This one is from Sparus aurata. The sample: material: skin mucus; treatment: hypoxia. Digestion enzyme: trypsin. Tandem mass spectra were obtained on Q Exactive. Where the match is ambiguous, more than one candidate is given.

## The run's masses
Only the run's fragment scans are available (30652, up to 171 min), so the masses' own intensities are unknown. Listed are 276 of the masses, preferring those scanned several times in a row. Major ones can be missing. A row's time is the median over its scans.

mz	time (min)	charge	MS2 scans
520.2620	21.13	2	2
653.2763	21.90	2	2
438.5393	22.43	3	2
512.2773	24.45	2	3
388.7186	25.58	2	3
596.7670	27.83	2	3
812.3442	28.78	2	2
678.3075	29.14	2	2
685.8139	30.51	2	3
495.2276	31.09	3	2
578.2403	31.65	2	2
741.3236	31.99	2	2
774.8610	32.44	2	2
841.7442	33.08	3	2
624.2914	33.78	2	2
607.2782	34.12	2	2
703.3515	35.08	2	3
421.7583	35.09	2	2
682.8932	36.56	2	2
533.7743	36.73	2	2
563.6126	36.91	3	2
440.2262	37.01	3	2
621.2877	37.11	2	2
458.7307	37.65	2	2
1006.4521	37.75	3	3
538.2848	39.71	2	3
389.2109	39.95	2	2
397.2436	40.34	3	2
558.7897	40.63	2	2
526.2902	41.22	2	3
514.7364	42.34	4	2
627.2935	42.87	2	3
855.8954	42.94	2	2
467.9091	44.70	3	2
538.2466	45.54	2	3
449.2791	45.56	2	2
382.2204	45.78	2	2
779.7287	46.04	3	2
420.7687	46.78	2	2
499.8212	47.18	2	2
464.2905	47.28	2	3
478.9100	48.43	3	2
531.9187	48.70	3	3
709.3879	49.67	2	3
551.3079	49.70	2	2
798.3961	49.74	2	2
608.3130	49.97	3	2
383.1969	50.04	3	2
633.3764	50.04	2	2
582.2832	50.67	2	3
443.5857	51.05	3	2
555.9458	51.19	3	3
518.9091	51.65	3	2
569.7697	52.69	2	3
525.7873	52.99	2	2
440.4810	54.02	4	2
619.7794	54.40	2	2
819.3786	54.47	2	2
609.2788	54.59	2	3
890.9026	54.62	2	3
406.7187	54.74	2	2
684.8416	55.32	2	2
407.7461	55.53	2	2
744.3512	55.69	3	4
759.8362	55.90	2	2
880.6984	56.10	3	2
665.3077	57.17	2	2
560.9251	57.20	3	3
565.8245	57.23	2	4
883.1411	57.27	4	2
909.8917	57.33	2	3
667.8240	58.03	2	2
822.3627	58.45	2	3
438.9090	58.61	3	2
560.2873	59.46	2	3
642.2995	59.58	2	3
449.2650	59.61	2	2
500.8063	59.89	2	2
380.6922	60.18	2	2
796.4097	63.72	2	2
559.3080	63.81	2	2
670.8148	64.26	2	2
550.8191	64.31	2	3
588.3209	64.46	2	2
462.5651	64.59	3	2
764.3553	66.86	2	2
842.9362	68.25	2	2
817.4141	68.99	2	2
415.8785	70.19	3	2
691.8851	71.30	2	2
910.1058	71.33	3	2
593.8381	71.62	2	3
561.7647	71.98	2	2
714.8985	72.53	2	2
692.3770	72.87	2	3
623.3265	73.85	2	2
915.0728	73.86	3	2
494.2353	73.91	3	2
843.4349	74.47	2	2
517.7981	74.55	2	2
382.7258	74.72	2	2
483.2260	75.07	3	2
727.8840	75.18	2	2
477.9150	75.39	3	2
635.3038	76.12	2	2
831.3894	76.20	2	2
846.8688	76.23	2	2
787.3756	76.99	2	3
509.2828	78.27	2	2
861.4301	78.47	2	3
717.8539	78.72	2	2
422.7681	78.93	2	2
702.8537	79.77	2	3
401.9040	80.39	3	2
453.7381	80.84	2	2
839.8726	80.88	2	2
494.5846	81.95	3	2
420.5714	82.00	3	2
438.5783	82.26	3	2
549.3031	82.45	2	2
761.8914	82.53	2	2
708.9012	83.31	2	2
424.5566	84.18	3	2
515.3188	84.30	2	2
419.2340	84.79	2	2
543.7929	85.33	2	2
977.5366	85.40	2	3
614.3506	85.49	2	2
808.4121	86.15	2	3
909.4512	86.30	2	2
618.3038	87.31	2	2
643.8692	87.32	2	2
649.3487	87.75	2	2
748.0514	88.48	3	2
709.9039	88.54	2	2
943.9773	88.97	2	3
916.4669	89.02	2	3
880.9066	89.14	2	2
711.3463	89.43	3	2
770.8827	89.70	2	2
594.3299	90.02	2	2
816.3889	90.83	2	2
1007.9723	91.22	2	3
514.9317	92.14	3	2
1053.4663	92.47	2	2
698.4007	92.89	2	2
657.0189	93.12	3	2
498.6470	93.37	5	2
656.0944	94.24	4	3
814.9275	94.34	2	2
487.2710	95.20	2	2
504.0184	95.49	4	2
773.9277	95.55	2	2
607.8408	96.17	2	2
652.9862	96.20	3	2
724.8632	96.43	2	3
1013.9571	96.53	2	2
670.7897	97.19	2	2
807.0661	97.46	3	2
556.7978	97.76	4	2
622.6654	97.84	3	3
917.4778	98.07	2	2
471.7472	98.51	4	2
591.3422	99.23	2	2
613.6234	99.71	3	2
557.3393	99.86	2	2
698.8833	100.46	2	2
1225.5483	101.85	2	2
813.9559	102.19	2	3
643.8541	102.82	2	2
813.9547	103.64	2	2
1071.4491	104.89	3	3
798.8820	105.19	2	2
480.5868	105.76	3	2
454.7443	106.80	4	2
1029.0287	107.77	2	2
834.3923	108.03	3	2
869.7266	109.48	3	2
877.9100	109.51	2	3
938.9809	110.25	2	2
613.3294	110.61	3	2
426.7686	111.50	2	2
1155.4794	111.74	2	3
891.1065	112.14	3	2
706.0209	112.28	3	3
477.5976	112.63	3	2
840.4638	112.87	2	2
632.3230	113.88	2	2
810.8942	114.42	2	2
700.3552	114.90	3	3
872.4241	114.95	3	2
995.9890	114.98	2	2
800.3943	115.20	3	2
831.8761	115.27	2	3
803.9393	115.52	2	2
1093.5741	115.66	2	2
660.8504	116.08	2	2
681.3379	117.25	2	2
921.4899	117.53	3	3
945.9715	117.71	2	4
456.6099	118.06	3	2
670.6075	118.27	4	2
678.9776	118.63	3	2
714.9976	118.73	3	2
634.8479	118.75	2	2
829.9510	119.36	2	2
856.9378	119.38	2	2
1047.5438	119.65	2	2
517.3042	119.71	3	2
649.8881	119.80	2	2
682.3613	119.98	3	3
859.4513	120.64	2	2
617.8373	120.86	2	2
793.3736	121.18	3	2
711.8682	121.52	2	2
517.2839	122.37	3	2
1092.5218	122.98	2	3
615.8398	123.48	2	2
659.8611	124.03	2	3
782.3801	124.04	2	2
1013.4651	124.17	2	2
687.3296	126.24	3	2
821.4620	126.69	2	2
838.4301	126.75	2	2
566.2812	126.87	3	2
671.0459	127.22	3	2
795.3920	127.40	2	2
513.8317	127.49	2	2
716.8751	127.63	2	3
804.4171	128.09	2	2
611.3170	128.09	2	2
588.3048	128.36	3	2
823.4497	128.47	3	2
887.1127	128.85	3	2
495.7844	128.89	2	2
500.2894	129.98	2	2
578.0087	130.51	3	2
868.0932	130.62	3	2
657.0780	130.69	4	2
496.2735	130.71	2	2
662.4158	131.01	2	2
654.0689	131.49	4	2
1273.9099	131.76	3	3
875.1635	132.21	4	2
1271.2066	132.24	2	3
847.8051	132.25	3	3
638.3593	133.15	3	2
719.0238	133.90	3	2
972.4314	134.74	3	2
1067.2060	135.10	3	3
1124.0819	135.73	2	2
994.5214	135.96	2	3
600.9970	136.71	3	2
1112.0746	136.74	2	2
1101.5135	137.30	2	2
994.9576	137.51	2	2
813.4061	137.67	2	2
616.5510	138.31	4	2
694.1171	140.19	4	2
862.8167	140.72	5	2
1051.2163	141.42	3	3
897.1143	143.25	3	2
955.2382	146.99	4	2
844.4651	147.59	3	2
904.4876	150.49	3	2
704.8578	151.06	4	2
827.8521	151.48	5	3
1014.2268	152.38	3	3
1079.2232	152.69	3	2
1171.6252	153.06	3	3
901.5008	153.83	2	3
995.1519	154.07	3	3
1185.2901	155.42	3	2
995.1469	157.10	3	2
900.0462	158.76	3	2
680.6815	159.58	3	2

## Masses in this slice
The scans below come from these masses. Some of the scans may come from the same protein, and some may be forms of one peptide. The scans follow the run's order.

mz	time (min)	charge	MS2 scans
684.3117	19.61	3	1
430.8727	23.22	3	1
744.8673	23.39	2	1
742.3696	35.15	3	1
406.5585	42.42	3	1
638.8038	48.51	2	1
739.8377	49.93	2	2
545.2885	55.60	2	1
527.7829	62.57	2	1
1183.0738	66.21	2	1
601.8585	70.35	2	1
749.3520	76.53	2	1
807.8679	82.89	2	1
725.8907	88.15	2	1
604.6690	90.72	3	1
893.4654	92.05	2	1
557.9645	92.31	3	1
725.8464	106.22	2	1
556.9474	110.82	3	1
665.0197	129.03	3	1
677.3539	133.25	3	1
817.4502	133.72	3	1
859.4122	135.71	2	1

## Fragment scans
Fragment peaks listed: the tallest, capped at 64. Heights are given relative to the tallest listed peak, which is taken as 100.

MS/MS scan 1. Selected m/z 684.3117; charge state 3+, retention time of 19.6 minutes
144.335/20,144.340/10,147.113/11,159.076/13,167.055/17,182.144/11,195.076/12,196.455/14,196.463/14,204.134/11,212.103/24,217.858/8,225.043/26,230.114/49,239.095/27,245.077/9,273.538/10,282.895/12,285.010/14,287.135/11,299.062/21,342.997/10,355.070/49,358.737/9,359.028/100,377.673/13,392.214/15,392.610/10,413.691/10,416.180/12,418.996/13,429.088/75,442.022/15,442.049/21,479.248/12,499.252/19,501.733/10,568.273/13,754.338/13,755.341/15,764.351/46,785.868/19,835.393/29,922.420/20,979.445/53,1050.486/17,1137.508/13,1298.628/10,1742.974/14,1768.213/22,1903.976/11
Fragment ions: y1+ at 147.11 | y2+ at 204.13 | y4+ at 392.21 | y5+ at 479.25 | y8+ at 764.35 | y9+ at 835.39 | y10+ at 922.42 | y11+ at 979.45 | y12+ at 1050.49 | y13+ at 1137.51 | b2+ at 230.11 | b3+ at 287.14 | b4+ at 416.18 | b2-H2O+ at 212.10 | b8-H2O+ at 754.34 | int PTGTAA at 499.25
Call: TQGEPTGTAASAGSAGNNSTSGK, probability 0.99
Source protein: Zinc finger protein 609b (ZNF609, A0A671V7U7)

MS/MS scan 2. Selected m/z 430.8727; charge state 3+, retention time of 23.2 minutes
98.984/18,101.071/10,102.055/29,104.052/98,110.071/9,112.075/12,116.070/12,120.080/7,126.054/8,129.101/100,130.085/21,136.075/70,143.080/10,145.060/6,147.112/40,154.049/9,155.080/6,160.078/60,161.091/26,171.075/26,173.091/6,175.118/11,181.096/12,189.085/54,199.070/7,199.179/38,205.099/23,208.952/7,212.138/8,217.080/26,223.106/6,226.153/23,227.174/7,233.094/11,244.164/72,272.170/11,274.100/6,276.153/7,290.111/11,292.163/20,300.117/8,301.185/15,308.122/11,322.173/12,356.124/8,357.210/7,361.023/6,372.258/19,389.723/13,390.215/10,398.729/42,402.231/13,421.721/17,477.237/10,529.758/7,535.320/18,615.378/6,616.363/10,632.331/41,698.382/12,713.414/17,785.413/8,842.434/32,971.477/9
Fragment ions: y1+ at 147.11 | y2+ at 244.16 | y3+ at 372.26 | y4+ at 535.32 | y5+ at 698.38 | y6+ at 785.41 | y7+ at 842.43 | y7++ at 421.72 | y8+ at 971.48 | y9++ at 529.76 | b2+ at 233.09 | y1-H2O+ at 129.10 | y1-NH3+ at 130.09 | y2-H2O+ at 226.15 | y8-H2O++ at 477.24 | a2+ at 205.10 | int SEG at 274.10 | int GSY-H2O at 290.11 | int GSY at 308.12 | imm E at 102.06 | imm M at 104.05 | imm Y at 136.08
Call: MTSEGSYYKPK, probability 0.99
Source protein: Poly [ADP-ribose] polymerase (PARP3, A0A671UE98)
Further peaks fit a co-eluting peptide: M(ox)PTITGPK [z=2] - y3+ at 301.19 | y4+ at 402.23 | y6+ at 616.36 | y7+ at 713.41

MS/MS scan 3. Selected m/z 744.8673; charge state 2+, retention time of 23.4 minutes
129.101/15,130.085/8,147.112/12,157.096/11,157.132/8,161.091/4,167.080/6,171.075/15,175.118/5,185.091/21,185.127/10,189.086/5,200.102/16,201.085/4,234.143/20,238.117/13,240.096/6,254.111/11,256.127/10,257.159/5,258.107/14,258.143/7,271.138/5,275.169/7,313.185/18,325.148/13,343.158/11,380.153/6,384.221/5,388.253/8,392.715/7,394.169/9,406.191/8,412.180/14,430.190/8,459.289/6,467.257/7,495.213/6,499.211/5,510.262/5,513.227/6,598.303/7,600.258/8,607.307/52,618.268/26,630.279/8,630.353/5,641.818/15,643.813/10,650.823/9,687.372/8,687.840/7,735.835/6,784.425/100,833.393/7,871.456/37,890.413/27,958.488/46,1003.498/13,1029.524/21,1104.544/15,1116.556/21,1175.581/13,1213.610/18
Fragment ions: y1+ at 147.11 | y2+ at 275.17 | y3+ at 388.25 | y4+ at 459.29 | y6+ at 630.35 | y7+ at 687.37 | y8+ at 784.43 | y8++ at 392.72 | y9+ at 871.46 | y10+ at 958.49 | y11+ at 1029.52 | y12+ at 1116.56 | y13+ at 1213.61 | y13++ at 607.31 | y14++ at 650.82 | b2+ at 189.09 | b7+ at 618.27 | y1-H2O+ at 129.10 | y1-NH3+ at 130.09 | y2-H2O+ at 257.16 | y2-NH3+ at 258.14 | y13-H2O++ at 598.30 | y14-H2O++ at 641.82 | b2-H2O+ at 171.08 | b3-H2O+ at 258.11 | b6-H2O+ at 513.23 | b7-H2O+ at 600.26 | a2+ at 161.09 | int SP-CO at 157.10 | int AL-CO at 157.13 | int SP-H2O at 167.08 | int SP at 185.09 | int AL at 185.13 | int PSA-H2O at 238.12 | int PSA at 256.13 | int ALQ at 313.19 | int SPSA at 343.16 | int PSASS at 430.19 | int PGGNAL at 510.26
Call: TSSPSASSPGGNALQK, probability 0.99
Source protein: SURP and G-patch domain containing 1 (SUGP1, A0A671WWN5)

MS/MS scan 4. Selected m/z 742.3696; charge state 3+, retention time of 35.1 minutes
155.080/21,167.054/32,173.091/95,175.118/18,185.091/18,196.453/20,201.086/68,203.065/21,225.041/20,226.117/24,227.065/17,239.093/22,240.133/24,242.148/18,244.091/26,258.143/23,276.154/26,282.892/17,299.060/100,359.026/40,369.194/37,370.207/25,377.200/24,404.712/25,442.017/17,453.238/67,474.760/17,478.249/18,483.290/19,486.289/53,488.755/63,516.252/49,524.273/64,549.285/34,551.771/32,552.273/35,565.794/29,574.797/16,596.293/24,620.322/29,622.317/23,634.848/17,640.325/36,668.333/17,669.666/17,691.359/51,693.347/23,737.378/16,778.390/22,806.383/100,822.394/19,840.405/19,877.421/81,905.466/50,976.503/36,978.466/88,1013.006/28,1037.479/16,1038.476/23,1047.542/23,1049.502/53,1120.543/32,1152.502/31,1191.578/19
Fragment ions: y2+ at 276.15 | y3+ at 377.20 | y4+ at 478.25 | y5+ at 549.29 | y6+ at 620.32 | y7+ at 691.36 | y8+ at 806.38 | y9+ at 877.42 | y10+ at 978.47 | y11+ at 1049.50 | y12+ at 1120.54 | y13+ at 1191.58 | y13++ at 596.29 | y15++ at 693.35 | y21++ at 1013.01 | b2+ at 201.09 | b8+ at 840.41 | y2-H2O+ at 258.14 | y11-H2O++ at 516.25 | y12-H2O++ at 551.77 | b8-H2O+ at 822.39 | a2+ at 173.09 | int SP at 185.09 | int PAA at 240.13 | int PPKTES at 640.33 | y12-H2O++ isotope at 552.27
Call: AEPPKTESPPAAATADAAATTEK, probability 0.99
Source protein: Vesicle amine transport 1 (VAT1, A0A671W5S6)

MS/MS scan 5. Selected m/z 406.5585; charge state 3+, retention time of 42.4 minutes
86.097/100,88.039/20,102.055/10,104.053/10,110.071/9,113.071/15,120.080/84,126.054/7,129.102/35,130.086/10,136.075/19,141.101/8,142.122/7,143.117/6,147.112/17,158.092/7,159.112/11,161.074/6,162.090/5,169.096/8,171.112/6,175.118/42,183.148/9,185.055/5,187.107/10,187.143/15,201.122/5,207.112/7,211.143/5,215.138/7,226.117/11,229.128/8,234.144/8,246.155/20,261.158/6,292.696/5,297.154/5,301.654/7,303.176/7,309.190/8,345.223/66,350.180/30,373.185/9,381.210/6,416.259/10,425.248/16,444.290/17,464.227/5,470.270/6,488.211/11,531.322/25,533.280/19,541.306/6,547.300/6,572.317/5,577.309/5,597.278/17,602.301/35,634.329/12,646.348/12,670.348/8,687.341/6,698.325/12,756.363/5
Fragment ions: y1+ at 175.12 | y2+ at 246.16 | y3+ at 345.22 | y4+ at 444.29 | y5+ at 531.32 | y6+ at 646.35 | b5+ at 425.25 | b6+ at 572.32 | b7+ at 687.34 | y1-NH3+ at 158.09 | y2-NH3+ at 229.13 | b8-H2O+ at 756.36 | int PAG at 226.12 | int APAG at 297.15 | int PAGF at 373.19 | int PAGFD at 488.21 | imm D at 88.04 | imm F at 120.08
Call: KAPAGFDSVVAR, probability 0.99
Source protein: Poly [ADP-ribose] polymerase (PARP3, A0A671UE98)

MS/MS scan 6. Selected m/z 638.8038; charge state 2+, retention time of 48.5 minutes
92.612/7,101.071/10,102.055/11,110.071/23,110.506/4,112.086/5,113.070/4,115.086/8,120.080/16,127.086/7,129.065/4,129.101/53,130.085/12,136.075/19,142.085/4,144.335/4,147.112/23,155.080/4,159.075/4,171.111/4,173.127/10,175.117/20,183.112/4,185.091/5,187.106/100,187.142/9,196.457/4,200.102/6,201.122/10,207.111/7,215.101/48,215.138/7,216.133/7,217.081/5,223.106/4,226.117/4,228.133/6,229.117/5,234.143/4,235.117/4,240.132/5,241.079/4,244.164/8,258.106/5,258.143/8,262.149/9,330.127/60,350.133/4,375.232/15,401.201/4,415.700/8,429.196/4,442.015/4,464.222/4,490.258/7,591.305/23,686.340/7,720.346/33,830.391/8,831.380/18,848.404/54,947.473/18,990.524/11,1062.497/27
Fragment ions: y1+ at 175.12 | y2+ at 262.15 | y3+ at 375.23 | y4+ at 490.26 | y5+ at 591.31 | y6+ at 720.35 | y7+ at 848.40 | y8+ at 947.47 | y9+ at 1062.50 | b2+ at 215.10 | b3+ at 330.13 | b4+ at 429.20 | y7-H2O+ at 830.39 | y7-NH3+ at 831.38 | y7-H2O++ at 415.70 | a2+ at 187.11 | a4+ at 401.20 | int LS-CO at 173.13 | int LS-H2O at 183.11 | int LS at 201.12 | int TD at 217.08 | int VQ at 228.13 | int DL at 229.12 | int QE at 258.11 | imm Q at 101.07 | imm E at 102.06 | imm R-NH3 at 112.09
Call: DVDVQETDLSR, probability 0.99
Source protein: Acetyl-coenzyme A synthetase (acss1, A0A671V0U7)

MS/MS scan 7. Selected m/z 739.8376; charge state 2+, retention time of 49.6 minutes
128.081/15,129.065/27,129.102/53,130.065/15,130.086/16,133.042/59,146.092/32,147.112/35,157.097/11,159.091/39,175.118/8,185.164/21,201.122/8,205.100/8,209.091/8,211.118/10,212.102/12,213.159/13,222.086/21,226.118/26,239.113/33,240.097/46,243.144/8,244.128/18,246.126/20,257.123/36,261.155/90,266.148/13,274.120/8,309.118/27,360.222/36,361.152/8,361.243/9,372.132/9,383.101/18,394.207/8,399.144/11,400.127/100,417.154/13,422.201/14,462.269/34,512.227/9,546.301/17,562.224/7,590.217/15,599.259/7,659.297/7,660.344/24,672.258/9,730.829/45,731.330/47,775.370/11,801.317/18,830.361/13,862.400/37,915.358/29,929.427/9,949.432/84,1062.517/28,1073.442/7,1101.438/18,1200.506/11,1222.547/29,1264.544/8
Fragment ions: y1+ at 147.11 | y2+ at 261.16 | y3+ at 360.22 | y4+ at 546.30 | y5+ at 660.34 | y6+ at 775.37 | y7+ at 862.40 | y8+ at 949.43 | y9+ at 1062.52 | y10+ at 1222.55 | b2+ at 257.12 | b3+ at 417.15 | y1-H2O+ at 129.10 | y1-NH3+ at 130.09 | y2-H2O+ at 243.14 | y2-NH3+ at 244.13 | b2-H2O+ at 239.11 | b2-NH3+ at 240.10 | b3-H2O+ at 399.14 | b3-NH3+ at 400.13 | b4-H2O+ at 512.23 | b5-H2O+ at 599.26 | b7-H2O+ at 801.32 | b8-H2O+ at 915.36 | b9-H2O+ at 1101.44 | b10-H2O+ at 1200.51 | precursor-H2O++ at 730.83 | int LS at 201.12 | int C(cam)L-CO at 246.13 | int C(cam)L at 274.12 | int C(cam)LS at 361.15 | imm C(cam) at 133.04 | imm W at 159.09 | precursor-H2O++ isotope at 731.33
Call: QQC(cam)LSSDNWVNK, probability 0.99
Source protein: START domain-containing protein 10 (stard14, A0A671UNT3)

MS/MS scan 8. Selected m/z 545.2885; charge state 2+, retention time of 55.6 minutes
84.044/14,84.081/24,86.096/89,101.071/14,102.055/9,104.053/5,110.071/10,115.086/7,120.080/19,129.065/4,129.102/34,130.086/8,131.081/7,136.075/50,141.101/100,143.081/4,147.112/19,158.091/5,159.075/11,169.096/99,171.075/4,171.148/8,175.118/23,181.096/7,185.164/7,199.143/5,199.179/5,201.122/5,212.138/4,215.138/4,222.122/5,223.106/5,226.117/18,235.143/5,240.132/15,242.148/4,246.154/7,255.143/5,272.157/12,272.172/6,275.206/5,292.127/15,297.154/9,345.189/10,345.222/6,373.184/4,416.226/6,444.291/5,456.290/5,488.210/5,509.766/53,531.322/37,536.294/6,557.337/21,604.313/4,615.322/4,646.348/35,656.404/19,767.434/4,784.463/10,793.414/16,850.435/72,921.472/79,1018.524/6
Against scan 5, this peptide measures about 128.09 Da lighter. The peaks in common include that scan's y1+, y2+, y3+, y4+, y5+ and y6+. Shifted by that mass: scan 5's b5+ to 297.15 (b4+ here).
Fragment ions: y1+ at 175.12 | y2+ at 246.15 | y3+ at 345.22 | y4+ at 444.29 | y5+ at 531.32 | y6+ at 646.35 | y7+ at 793.41 | y8+ at 850.44 | y9+ at 921.47 | y10+ at 1018.52 | y10++ at 509.77 | b2+ at 169.10 | b3+ at 240.13 | b4+ at 297.15 | y1-NH3+ at 158.09 | b3-H2O+ at 222.12 | a2+ at 141.10 | a3+ at 212.14 | int AG-CO at 101.07 | int AG at 129.07 | int VV-CO at 171.15 | int VV at 199.14 | int PAG at 226.12 | int PAGF at 373.18 | int PAGFD at 488.21 | imm F at 120.08
Call: APAGFDSVVAR, probability 0.99
Source protein: Poly [ADP-ribose] polymerase (PARP3, A0A671UE98)

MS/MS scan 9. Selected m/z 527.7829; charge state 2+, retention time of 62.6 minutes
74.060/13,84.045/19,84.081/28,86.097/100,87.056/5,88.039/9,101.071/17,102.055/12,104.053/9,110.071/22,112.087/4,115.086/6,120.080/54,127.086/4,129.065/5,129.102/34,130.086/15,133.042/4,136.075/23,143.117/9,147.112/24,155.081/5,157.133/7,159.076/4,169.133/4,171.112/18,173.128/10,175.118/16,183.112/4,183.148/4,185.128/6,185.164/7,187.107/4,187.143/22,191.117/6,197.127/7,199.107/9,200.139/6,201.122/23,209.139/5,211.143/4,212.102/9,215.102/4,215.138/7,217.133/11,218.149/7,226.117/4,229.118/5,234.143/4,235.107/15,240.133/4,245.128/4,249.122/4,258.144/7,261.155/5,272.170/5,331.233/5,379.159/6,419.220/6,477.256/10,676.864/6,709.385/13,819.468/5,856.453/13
Fragment ions: y1+ at 147.11 | y2+ at 218.15 | y3+ at 331.23 | y6+ at 709.39 | y7+ at 856.45 | y8++ at 477.26 | b2+ at 199.11 | y1-H2O+ at 129.10 | y1-NH3+ at 130.09 | y2-H2O+ at 200.14 | y2-NH3+ at 201.12 | a1+ at 74.06 | a2+ at 171.11 | int IA-CO at 157.13 | int IA at 185.13 | int PF-CO at 217.13 | int FS at 235.11 | int PF at 245.13 | int SYQ at 379.16 | imm Q-NH3 at 84.05 | imm K-NH3 at 84.08 | imm L/I at 86.10 | imm Q at 101.07 | imm F at 120.08 | imm Y at 136.08
Call: TPFSYQIAK, probability 0.99
Source protein: Long-chain-fatty-acid--CoA ligase ACSBG2 (ACSBG2, A0A671WSG9)

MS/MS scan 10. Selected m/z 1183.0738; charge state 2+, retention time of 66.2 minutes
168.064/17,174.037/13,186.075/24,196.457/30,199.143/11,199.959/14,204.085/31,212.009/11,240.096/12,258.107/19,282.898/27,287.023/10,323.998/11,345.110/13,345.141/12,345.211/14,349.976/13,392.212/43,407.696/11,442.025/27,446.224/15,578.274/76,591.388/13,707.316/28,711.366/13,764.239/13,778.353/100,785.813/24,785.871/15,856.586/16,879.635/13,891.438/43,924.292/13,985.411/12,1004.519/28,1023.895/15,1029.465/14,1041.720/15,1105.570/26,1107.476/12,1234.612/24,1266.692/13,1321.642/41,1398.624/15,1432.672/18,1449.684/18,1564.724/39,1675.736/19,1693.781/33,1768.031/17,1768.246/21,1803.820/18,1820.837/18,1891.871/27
Fragment ions: y4+ at 392.21 | y6+ at 578.27 | y7+ at 707.32 | y8+ at 778.35 | y9+ at 891.44 | y10+ at 1004.52 | y11+ at 1105.57 | y12+ at 1234.61 | y13+ at 1321.64 | y15+ at 1564.72 | y17+ at 1820.84 | y18+ at 1891.87 | b2+ at 199.14 | y14-NH3+ at 1432.67 | y17-NH3+ at 1803.82 | int AEG-H2O at 240.10 | int AEG at 258.11 | int QSE at 345.14
Call: VVSSTAQQDQSETLLAEGEGSTK, probability 0.99
Source protein: Golgi-specific brefeldin A-resistance guanine nucleotide exchange factor 1 (GBF1, A0A671UFB0)

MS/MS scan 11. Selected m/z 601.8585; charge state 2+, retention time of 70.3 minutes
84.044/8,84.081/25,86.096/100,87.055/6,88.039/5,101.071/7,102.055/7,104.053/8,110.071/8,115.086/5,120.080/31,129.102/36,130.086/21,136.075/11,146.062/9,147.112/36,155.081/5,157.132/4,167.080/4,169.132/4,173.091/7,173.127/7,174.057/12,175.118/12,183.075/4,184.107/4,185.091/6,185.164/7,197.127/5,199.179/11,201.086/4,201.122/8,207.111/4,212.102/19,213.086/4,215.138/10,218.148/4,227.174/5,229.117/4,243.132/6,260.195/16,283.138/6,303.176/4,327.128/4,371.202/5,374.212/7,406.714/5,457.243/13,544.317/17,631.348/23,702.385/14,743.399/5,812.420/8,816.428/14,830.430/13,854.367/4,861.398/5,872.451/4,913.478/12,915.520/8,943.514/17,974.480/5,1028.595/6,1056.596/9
Fragment ions: y1+ at 147.11 | y2+ at 260.20 | b3+ at 371.20 | b7+ at 743.40 | b8+ at 830.43 | b9+ at 943.51 | b10+ at 1056.60 | y1-H2O+ at 129.10 | y1-NH3+ at 130.09 | y10-H2O+ at 1028.60 | b8-H2O+ at 812.42 | b8-H2O++ at 406.71 | a9+ at 915.52 | imm K-NH3 at 84.08 | imm L/I at 86.10 | imm D at 88.04
Call: RVDLSTASLLK, probability 0.99
Source protein: Acyl-CoA thioesterase 9, tandem duplicate 1 (ACOT9, A0A671XFC5)

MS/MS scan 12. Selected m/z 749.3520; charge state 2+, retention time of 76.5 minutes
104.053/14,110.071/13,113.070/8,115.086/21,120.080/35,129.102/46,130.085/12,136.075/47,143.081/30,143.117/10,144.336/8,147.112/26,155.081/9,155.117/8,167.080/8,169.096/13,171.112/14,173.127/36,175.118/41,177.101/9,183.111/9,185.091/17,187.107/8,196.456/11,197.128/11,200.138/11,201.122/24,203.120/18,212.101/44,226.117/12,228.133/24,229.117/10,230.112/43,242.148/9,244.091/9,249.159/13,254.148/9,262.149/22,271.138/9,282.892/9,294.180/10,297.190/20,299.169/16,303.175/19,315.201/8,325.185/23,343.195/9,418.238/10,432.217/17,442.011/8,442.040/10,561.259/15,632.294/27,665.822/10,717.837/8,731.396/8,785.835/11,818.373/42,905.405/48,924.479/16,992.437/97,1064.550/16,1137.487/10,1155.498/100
Fragment ions: y1+ at 175.12 | y2+ at 303.18 | y3+ at 432.22 | y4+ at 561.26 | y5+ at 632.29 | y6+ at 818.37 | y7+ at 905.41 | y8+ at 992.44 | y9+ at 1155.50 | b2+ at 143.08 | b3+ at 230.11 | b4+ at 343.20 | y9-H2O+ at 1137.49 | b3-H2O+ at 212.10 | b4-H2O+ at 325.19 | a2+ at 115.09 | a4+ at 315.20 | int SI-CO at 173.13 | int SI-H2O at 183.11 | int SI at 201.12 | imm Y at 136.08
Call: AASIYSSWAEEQR, probability 0.99
Source protein: Golgi-specific brefeldin A-resistance guanine nucleotide exchange factor 1 (GBF1, A0A671UFB0)

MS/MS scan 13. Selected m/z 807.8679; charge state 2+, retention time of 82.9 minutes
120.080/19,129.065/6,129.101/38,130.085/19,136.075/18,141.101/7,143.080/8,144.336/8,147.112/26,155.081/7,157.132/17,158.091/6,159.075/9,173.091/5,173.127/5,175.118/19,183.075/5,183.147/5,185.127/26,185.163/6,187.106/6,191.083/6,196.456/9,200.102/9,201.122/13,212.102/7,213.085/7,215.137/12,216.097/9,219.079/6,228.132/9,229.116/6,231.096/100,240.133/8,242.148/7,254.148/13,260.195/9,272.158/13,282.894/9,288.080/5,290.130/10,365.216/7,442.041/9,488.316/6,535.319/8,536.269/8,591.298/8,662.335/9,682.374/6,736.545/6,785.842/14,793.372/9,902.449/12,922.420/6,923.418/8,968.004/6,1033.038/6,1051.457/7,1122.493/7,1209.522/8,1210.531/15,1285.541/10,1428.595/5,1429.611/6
Fragment ions: nothing assigned
Call: not identified
Seems to contain ions of: IASMSAEEMASDELK [z=2] - y1+ at 147.11 | b2+ at 185.13 | y2+ at 260.20 | b3+ at 272.16 | y5+ at 591.30 | y6+ at 662.34 | y7+ at 793.37 | y8+ at 922.42 | y9+ at 1051.46 | y10+ at 1122.49

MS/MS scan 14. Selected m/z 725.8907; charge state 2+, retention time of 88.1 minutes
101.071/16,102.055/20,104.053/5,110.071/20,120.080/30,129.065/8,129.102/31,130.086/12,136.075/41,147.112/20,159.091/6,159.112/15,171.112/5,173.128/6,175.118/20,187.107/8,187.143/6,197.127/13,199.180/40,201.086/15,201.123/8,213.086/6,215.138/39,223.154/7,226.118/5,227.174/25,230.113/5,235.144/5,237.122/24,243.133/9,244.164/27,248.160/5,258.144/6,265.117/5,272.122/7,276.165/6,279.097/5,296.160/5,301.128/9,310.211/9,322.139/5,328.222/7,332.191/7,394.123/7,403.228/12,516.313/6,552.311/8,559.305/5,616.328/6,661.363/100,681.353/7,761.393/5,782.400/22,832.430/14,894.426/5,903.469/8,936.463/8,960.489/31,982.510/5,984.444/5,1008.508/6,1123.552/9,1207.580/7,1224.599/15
Fragment ions: y1+ at 147.11 | y3+ at 332.19 | y4+ at 403.23 | y5+ at 516.31 | y7+ at 761.39 | y8+ at 832.43 | y9+ at 903.47 | y10+ at 960.49 | y11+ at 1123.55 | y12+ at 1224.60 | b2+ at 227.17 | b3+ at 328.22 | y1-H2O+ at 129.10 | y1-NH3+ at 130.09 | y2-NH3+ at 258.14 | y12-NH3+ at 1207.58 | b3-H2O+ at 310.21 | a2+ at 199.18 | int TYG at 322.14 | imm Q at 101.07 | imm M at 104.05 | imm Y at 136.08
Call: LITYGAANMLAGQK, probability 0.99
Source protein: Vesicle amine transport 1 (VAT1, A0A671W5S6)

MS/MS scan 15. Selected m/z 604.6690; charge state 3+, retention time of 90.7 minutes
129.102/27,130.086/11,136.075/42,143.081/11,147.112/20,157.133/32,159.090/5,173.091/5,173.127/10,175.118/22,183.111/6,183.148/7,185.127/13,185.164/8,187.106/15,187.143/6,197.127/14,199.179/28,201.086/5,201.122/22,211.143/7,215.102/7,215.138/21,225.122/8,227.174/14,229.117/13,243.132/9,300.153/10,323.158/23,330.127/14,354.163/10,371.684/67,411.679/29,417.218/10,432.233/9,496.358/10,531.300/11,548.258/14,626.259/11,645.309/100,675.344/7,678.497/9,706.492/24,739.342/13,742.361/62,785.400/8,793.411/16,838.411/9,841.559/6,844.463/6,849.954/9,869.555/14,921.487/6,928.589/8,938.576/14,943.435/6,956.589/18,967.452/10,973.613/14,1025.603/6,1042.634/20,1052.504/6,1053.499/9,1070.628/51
Fragment ions: y1+ at 175.12 | y4+ at 417.22 | y5+ at 548.26 | y6+ at 645.31 | y6++ at 323.16 | y7+ at 742.36 | y7++ at 371.68 | y9+ at 943.44 | y14++ at 793.41 | y15++ at 849.95 | b2+ at 227.17 | b4+ at 496.36 | b6+ at 706.49 | b7+ at 869.56 | b8+ at 956.59 | b9+ at 1070.63 | b8-H2O+ at 938.58 | a2+ at 199.18 | a6+ at 678.50 | a7+ at 841.56 | a8+ at 928.59 | a9+ at 1042.63 | int PI-CO at 183.15 | int PI at 211.14 | imm Y at 136.08
Call: ILIRPIYSNPPMNGAR, probability 0.99
Source protein: Aspartate aminotransferase (GOT2, A0A671UCE4)

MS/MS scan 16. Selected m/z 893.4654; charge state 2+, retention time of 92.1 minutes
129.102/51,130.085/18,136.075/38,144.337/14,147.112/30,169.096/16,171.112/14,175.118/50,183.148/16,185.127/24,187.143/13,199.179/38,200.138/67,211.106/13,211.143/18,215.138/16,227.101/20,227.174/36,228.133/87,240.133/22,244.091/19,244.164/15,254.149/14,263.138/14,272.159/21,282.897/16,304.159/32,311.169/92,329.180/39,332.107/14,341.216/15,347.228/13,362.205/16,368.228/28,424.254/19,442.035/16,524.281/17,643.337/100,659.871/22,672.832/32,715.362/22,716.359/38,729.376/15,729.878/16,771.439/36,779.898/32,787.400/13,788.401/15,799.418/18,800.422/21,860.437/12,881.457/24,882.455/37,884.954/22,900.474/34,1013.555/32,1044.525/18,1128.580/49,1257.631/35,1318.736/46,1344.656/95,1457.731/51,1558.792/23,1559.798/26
Fragment ions: y1+ at 175.12 | y2+ at 304.16 | y5+ at 643.34 | y6+ at 771.44 | y7+ at 900.47 | y8+ at 1013.56 | y9+ at 1128.58 | y10+ at 1257.63 | y11+ at 1344.66 | y11++ at 672.83 | y12+ at 1457.73 | y12++ at 729.38 | y13+ at 1558.79 | y13++ at 779.90 | b2+ at 228.13 | b3+ at 329.18 | y7-H2O+ at 882.46 | b2-NH3+ at 211.11 | b3-H2O+ at 311.17 | b4-H2O+ at 424.25 | a2+ at 200.14 | precursor-NH3++ at 884.95 | int PL-CO at 183.15 | int LT-CO at 187.14 | int PL at 211.14 | int LT at 215.14 | int SED at 332.11 | y12++ isotope at 729.88 | y13+ isotope at 1559.80
Call: NLTLSEDLEKPLEER, probability 0.99
Source protein: Eukaryotic translation initiation factor 5 (EIF5, A0A671WK97)

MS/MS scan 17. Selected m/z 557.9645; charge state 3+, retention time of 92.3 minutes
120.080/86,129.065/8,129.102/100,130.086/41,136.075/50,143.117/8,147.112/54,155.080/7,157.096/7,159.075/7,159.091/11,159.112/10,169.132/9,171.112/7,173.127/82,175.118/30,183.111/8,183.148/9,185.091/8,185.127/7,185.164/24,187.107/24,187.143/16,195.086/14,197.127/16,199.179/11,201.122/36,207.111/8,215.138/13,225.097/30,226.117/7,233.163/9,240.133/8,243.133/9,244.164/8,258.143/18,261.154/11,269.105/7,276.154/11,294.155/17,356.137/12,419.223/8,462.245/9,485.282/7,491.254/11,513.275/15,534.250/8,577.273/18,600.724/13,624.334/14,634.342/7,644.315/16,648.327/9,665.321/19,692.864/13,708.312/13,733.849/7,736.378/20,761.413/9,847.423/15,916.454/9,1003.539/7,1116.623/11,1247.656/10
Fragment ions: y1+ at 147.11 | y2+ at 276.15 | y8+ at 1003.54 | y9+ at 1116.62 | y10+ at 1247.66 | y10++ at 624.33 | y11++ at 692.86 | y11+++ at 462.25 | y12++ at 736.38 | y12+++ at 491.25 | b2+ at 201.12 | b9++ at 513.28 | b11++ at 634.34 | y1-H2O+ at 129.10 | y1-NH3+ at 130.09 | y2-H2O+ at 258.14 | b2-H2O+ at 183.11 | a2+ at 173.13 | int SHM at 356.14
Call: SLSHMLTVRLEEEK, probability 0.99
Source protein: Coatomer subunit beta (COPB1, A0A671UWT9)

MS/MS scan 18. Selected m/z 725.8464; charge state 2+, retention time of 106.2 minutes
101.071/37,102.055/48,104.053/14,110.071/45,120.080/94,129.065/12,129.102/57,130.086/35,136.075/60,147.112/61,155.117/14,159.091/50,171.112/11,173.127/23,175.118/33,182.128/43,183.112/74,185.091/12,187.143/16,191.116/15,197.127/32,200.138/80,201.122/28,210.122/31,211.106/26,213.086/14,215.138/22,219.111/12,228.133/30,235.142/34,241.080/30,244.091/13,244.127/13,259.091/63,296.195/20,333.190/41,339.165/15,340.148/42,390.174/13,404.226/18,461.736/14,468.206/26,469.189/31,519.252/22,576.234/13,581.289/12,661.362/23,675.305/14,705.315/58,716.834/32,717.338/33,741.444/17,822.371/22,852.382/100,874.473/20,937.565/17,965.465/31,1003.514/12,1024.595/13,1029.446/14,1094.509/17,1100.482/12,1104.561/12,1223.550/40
Fragment ions: y1+ at 147.11 | y2+ at 333.19 | y3+ at 404.23 | y4+ at 519.25 | y6+ at 705.32 | y7+ at 852.38 | y8+ at 965.47 | y9+ at 1094.51 | y10+ at 1223.55 | b2+ at 228.13 | y1-H2O+ at 129.10 | y1-NH3+ at 130.09 | b2-H2O+ at 210.12 | b2-NH3+ at 211.11 | b3-H2O+ at 339.17 | b3-NH3+ at 340.15 | b4-H2O+ at 468.21 | b4-NH3+ at 469.19 | b5-H2O+ at 581.29 | b9-H2O+ at 1029.45 | b10-H2O+ at 1100.48 | a1+ at 101.07 | a2+ at 200.14 | precursor-H2O++ at 716.83 | int EE-H2O at 241.08 | int EE at 259.09 | imm E at 102.06 | imm F at 120.08 | imm W at 159.09 | precursor-H2O++ isotope at 717.34
Call: QVEEIFGEDAWK, probability 0.99
Source protein: GTPase IMAP family member 7-like (LOC115578034, A0A671XGK6)

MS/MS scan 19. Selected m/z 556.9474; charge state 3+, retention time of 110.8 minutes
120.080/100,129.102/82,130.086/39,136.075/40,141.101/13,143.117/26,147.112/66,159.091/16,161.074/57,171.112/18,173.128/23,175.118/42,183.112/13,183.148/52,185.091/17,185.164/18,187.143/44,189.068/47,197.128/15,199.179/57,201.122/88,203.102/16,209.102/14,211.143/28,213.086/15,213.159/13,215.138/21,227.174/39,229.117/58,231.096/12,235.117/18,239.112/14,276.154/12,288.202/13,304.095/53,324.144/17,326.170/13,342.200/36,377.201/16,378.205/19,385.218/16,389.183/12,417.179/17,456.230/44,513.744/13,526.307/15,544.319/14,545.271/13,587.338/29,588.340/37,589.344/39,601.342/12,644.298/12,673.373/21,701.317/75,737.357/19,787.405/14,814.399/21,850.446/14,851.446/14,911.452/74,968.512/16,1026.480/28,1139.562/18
Fragment ions: y1+ at 147.11 | y3+ at 385.22 | y6+ at 644.30 | y7+ at 701.32 | y8+ at 814.40 | y9+ at 911.45 | y9++ at 456.23 | y10+ at 1026.48 | y10++ at 513.74 | y11+ at 1139.56 | b2+ at 189.07 | b3+ at 304.10 | b4+ at 417.18 | b9+ at 968.51 | y1-H2O+ at 129.10 | y1-NH3+ at 130.09 | a2+ at 161.07 | a4+ at 389.18 | int LDP at 326.17 | int DII at 342.20
Call: GMDIILDPLGGSDTHK, probability 0.99
Source protein: Vesicle amine transport 1 (VAT1, A0A671W5S6)

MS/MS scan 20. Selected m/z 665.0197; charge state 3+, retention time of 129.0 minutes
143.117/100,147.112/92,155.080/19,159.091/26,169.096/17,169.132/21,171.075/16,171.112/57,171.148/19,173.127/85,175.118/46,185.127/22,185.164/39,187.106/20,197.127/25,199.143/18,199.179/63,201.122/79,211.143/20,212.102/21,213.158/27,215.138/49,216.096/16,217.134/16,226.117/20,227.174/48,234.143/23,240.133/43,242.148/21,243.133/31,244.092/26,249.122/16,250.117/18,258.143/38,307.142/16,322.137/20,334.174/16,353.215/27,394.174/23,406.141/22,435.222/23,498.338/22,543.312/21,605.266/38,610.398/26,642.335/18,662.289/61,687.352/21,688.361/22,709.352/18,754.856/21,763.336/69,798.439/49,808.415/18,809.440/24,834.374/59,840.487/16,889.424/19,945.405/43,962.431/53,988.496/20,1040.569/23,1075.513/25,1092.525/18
Fragment ions: y1+ at 147.11 | y2+ at 307.14 | y3+ at 394.17 | y5+ at 605.27 | y6+ at 662.29 | y7+ at 763.34 | y8+ at 834.37 | y9+ at 962.43 | y10+ at 1075.51 | b2+ at 171.11 | b3+ at 258.14 | y9-NH3+ at 945.41 | b3-H2O+ at 240.13 | b4-H2O+ at 353.22 | a2+ at 143.12 | int TGY at 322.14 | int GYL at 334.17 | int LTGY at 435.22
Call: AVSILTGYLIQATGPNSC(cam)K, probability 0.99
Source protein: START domain-containing protein 10 (stard14, A0A671UNT3)

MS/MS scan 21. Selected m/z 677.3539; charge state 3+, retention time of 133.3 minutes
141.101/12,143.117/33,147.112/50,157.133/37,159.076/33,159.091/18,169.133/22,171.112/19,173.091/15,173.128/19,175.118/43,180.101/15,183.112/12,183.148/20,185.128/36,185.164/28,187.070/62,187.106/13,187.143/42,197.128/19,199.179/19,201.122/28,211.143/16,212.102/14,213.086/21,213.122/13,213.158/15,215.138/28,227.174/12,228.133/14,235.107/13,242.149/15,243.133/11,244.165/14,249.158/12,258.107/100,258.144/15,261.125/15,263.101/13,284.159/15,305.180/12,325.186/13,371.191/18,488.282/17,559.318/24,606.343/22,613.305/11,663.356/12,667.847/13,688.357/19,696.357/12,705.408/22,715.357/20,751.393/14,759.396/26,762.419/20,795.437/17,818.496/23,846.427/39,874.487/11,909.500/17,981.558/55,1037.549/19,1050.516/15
Fragment ions: y1+ at 175.12 | y4+ at 488.28 | y5+ at 559.32 | y6+ at 688.36 | y7+ at 759.40 | y8+ at 846.43 | y10+ at 1050.52 | b2+ at 171.11 | b3+ at 242.15 | b7+ at 663.36 | b8+ at 762.42 | b11+ at 1037.55 | a2+ at 143.12
Call: IGAAHNVVFAGFSAEALAER, probability 0.99
Source protein: Acetyl-coenzyme A synthetase (acss1, A0A671V0U7)
Further peaks fit a co-eluting peptide: DAAIYLVTSLASK [z=2] - y1+ at 147.11 | b2+ at 187.07 | b3+ at 258.11 | y3+ at 305.18 | b4+ at 371.19 | y6+ at 606.34 | y7+ at 705.41 | y8+ at 818.50 | y9+ at 981.56

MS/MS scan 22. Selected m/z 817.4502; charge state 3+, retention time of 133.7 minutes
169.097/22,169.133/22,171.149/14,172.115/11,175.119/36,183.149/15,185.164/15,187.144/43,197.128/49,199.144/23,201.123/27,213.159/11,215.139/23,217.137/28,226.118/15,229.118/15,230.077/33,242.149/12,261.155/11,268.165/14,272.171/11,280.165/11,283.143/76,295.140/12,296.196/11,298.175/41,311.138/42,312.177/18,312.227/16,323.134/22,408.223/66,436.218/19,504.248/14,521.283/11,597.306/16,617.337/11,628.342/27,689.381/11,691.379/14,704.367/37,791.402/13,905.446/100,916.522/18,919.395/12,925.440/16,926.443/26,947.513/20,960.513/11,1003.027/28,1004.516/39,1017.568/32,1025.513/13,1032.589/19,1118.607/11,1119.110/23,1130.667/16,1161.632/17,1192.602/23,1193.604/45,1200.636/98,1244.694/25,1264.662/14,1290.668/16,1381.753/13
Fragment ions: y1+ at 175.12 | y4+ at 504.25 | y5+ at 617.34 | y6+ at 704.37 | y8+ at 916.52 | y9+ at 1017.57 | y11+ at 1244.69 | y12+ at 1381.75 | y12++ at 691.38 | y17++ at 947.51 | y20++ at 1118.61 | b2+ at 215.14 | y18-NH3++ at 1003.03 | b2-H2O+ at 197.13 | b3-H2O+ at 298.18 | a2+ at 187.14 | y20++ isotope at 1119.11
Call: ITTLQNLDGLHNLTVLSIQSNR, probability 0.99
Source protein: Protein phosphatase 1 regulatory subunit 7 (ppp1r7, A0A671UUD8)

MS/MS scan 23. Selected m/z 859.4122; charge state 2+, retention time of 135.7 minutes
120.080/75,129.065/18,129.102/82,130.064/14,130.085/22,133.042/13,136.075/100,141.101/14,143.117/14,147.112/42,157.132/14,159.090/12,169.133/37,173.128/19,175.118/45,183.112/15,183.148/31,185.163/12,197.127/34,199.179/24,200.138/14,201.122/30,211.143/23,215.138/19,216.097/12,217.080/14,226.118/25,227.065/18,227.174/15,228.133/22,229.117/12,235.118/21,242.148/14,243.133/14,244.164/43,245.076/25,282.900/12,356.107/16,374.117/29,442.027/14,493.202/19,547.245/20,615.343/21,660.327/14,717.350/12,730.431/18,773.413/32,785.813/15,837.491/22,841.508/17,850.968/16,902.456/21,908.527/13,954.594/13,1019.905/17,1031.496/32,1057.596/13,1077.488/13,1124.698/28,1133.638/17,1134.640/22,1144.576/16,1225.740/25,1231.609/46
Fragment ions: y1+ at 175.12 | y4+ at 547.25 | y5+ at 660.33 | y6+ at 773.41 | y7+ at 902.46 | y8+ at 1031.50 | y9+ at 1144.58 | y10+ at 1231.61 | b2+ at 245.08 | b3+ at 374.12 | b2-H2O+ at 227.07 | b3-H2O+ at 356.11 | a2+ at 217.08
Call: EDEISLEELIENER, probability 0.99
Source protein: Zinc finger CCCH domain-containing protein 15 (ZC3H15, A0A671VK79)

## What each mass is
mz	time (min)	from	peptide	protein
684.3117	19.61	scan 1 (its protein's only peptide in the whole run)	TQGEPTGTAASAGSAGNNSTSGK	ZNF609 (rests on one peptide)
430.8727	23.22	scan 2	MTSEGSYYKPK	PARP3
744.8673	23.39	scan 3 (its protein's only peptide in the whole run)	TSSPSASSPGGNALQK	SUGP1 (rests on one peptide)
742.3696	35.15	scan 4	AEPPKTESPPAAATADAAATTEK	VAT1
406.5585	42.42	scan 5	KAPAGFDSVVAR	PARP3
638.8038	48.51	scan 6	DVDVQETDLSR	acss1
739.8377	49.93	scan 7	QQC(cam)LSSDNWVNK	stard14
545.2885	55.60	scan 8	APAGFDSVVAR	PARP3
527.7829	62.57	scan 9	TPFSYQIAK	ACSBG2
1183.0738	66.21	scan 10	VVSSTAQQDQSETLLAEGEGSTK	GBF1
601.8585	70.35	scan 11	RVDLSTASLLK	ACOT9
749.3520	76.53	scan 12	AASIYSSWAEEQR	GBF1
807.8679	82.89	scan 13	no label	-
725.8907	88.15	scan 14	LITYGAANMLAGQK	VAT1
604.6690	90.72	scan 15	ILIRPIYSNPPMNGAR	GOT2
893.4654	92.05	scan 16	NLTLSEDLEKPLEER	EIF5
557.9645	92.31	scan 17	SLSHMLTVRLEEEK	COPB1
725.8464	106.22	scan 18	QVEEIFGEDAWK	GTPase IMAP family member 7-like (A0A671XGK6)
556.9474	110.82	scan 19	GMDIILDPLGGSDTHK	VAT1
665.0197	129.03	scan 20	AVSILTGYLIQATGPNSC(cam)K	stard14
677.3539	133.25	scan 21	IGAAHNVVFAGFSAEALAER	acss1
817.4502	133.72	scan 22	ITTLQNLDGLHNLTVLSIQSNR	ppp1r7
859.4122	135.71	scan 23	EDEISLEELIENER	ZC3H15

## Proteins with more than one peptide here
- Scans 2, 5 and 8: 3 peptides of Poly [ADP-ribose] polymerase (PARP3, A0A671UE98). These scans cover residues 359-369 and 472-483 of its 545 residues.
- Scans 4, 14 and 19: 3 peptides of Vesicle amine transport 1 (VAT1, A0A671W5S6). These scans cover residues 28-50, 266-281 and 292-305 of its 467 residues.
- Scans 6 and 21: 2 peptides of Acetyl-coenzyme A synthetase (acss1, A0A671V0U7). These scans cover residues 191-210 and 603-613 of its 695 residues.
- Scans 7 and 20: 2 peptides of START domain-containing protein 10 (stard14, A0A671UNT3). These scans cover residues 19-30 and 152-170 of its 267 residues.
- Scans 10 and 12: 2 peptides of Golgi-specific brefeldin A-resistance guanine nucleotide exchange factor 1 (GBF1, A0A671UFB0). These scans cover residues 595-617 and 1514-1526 of its 1876 residues.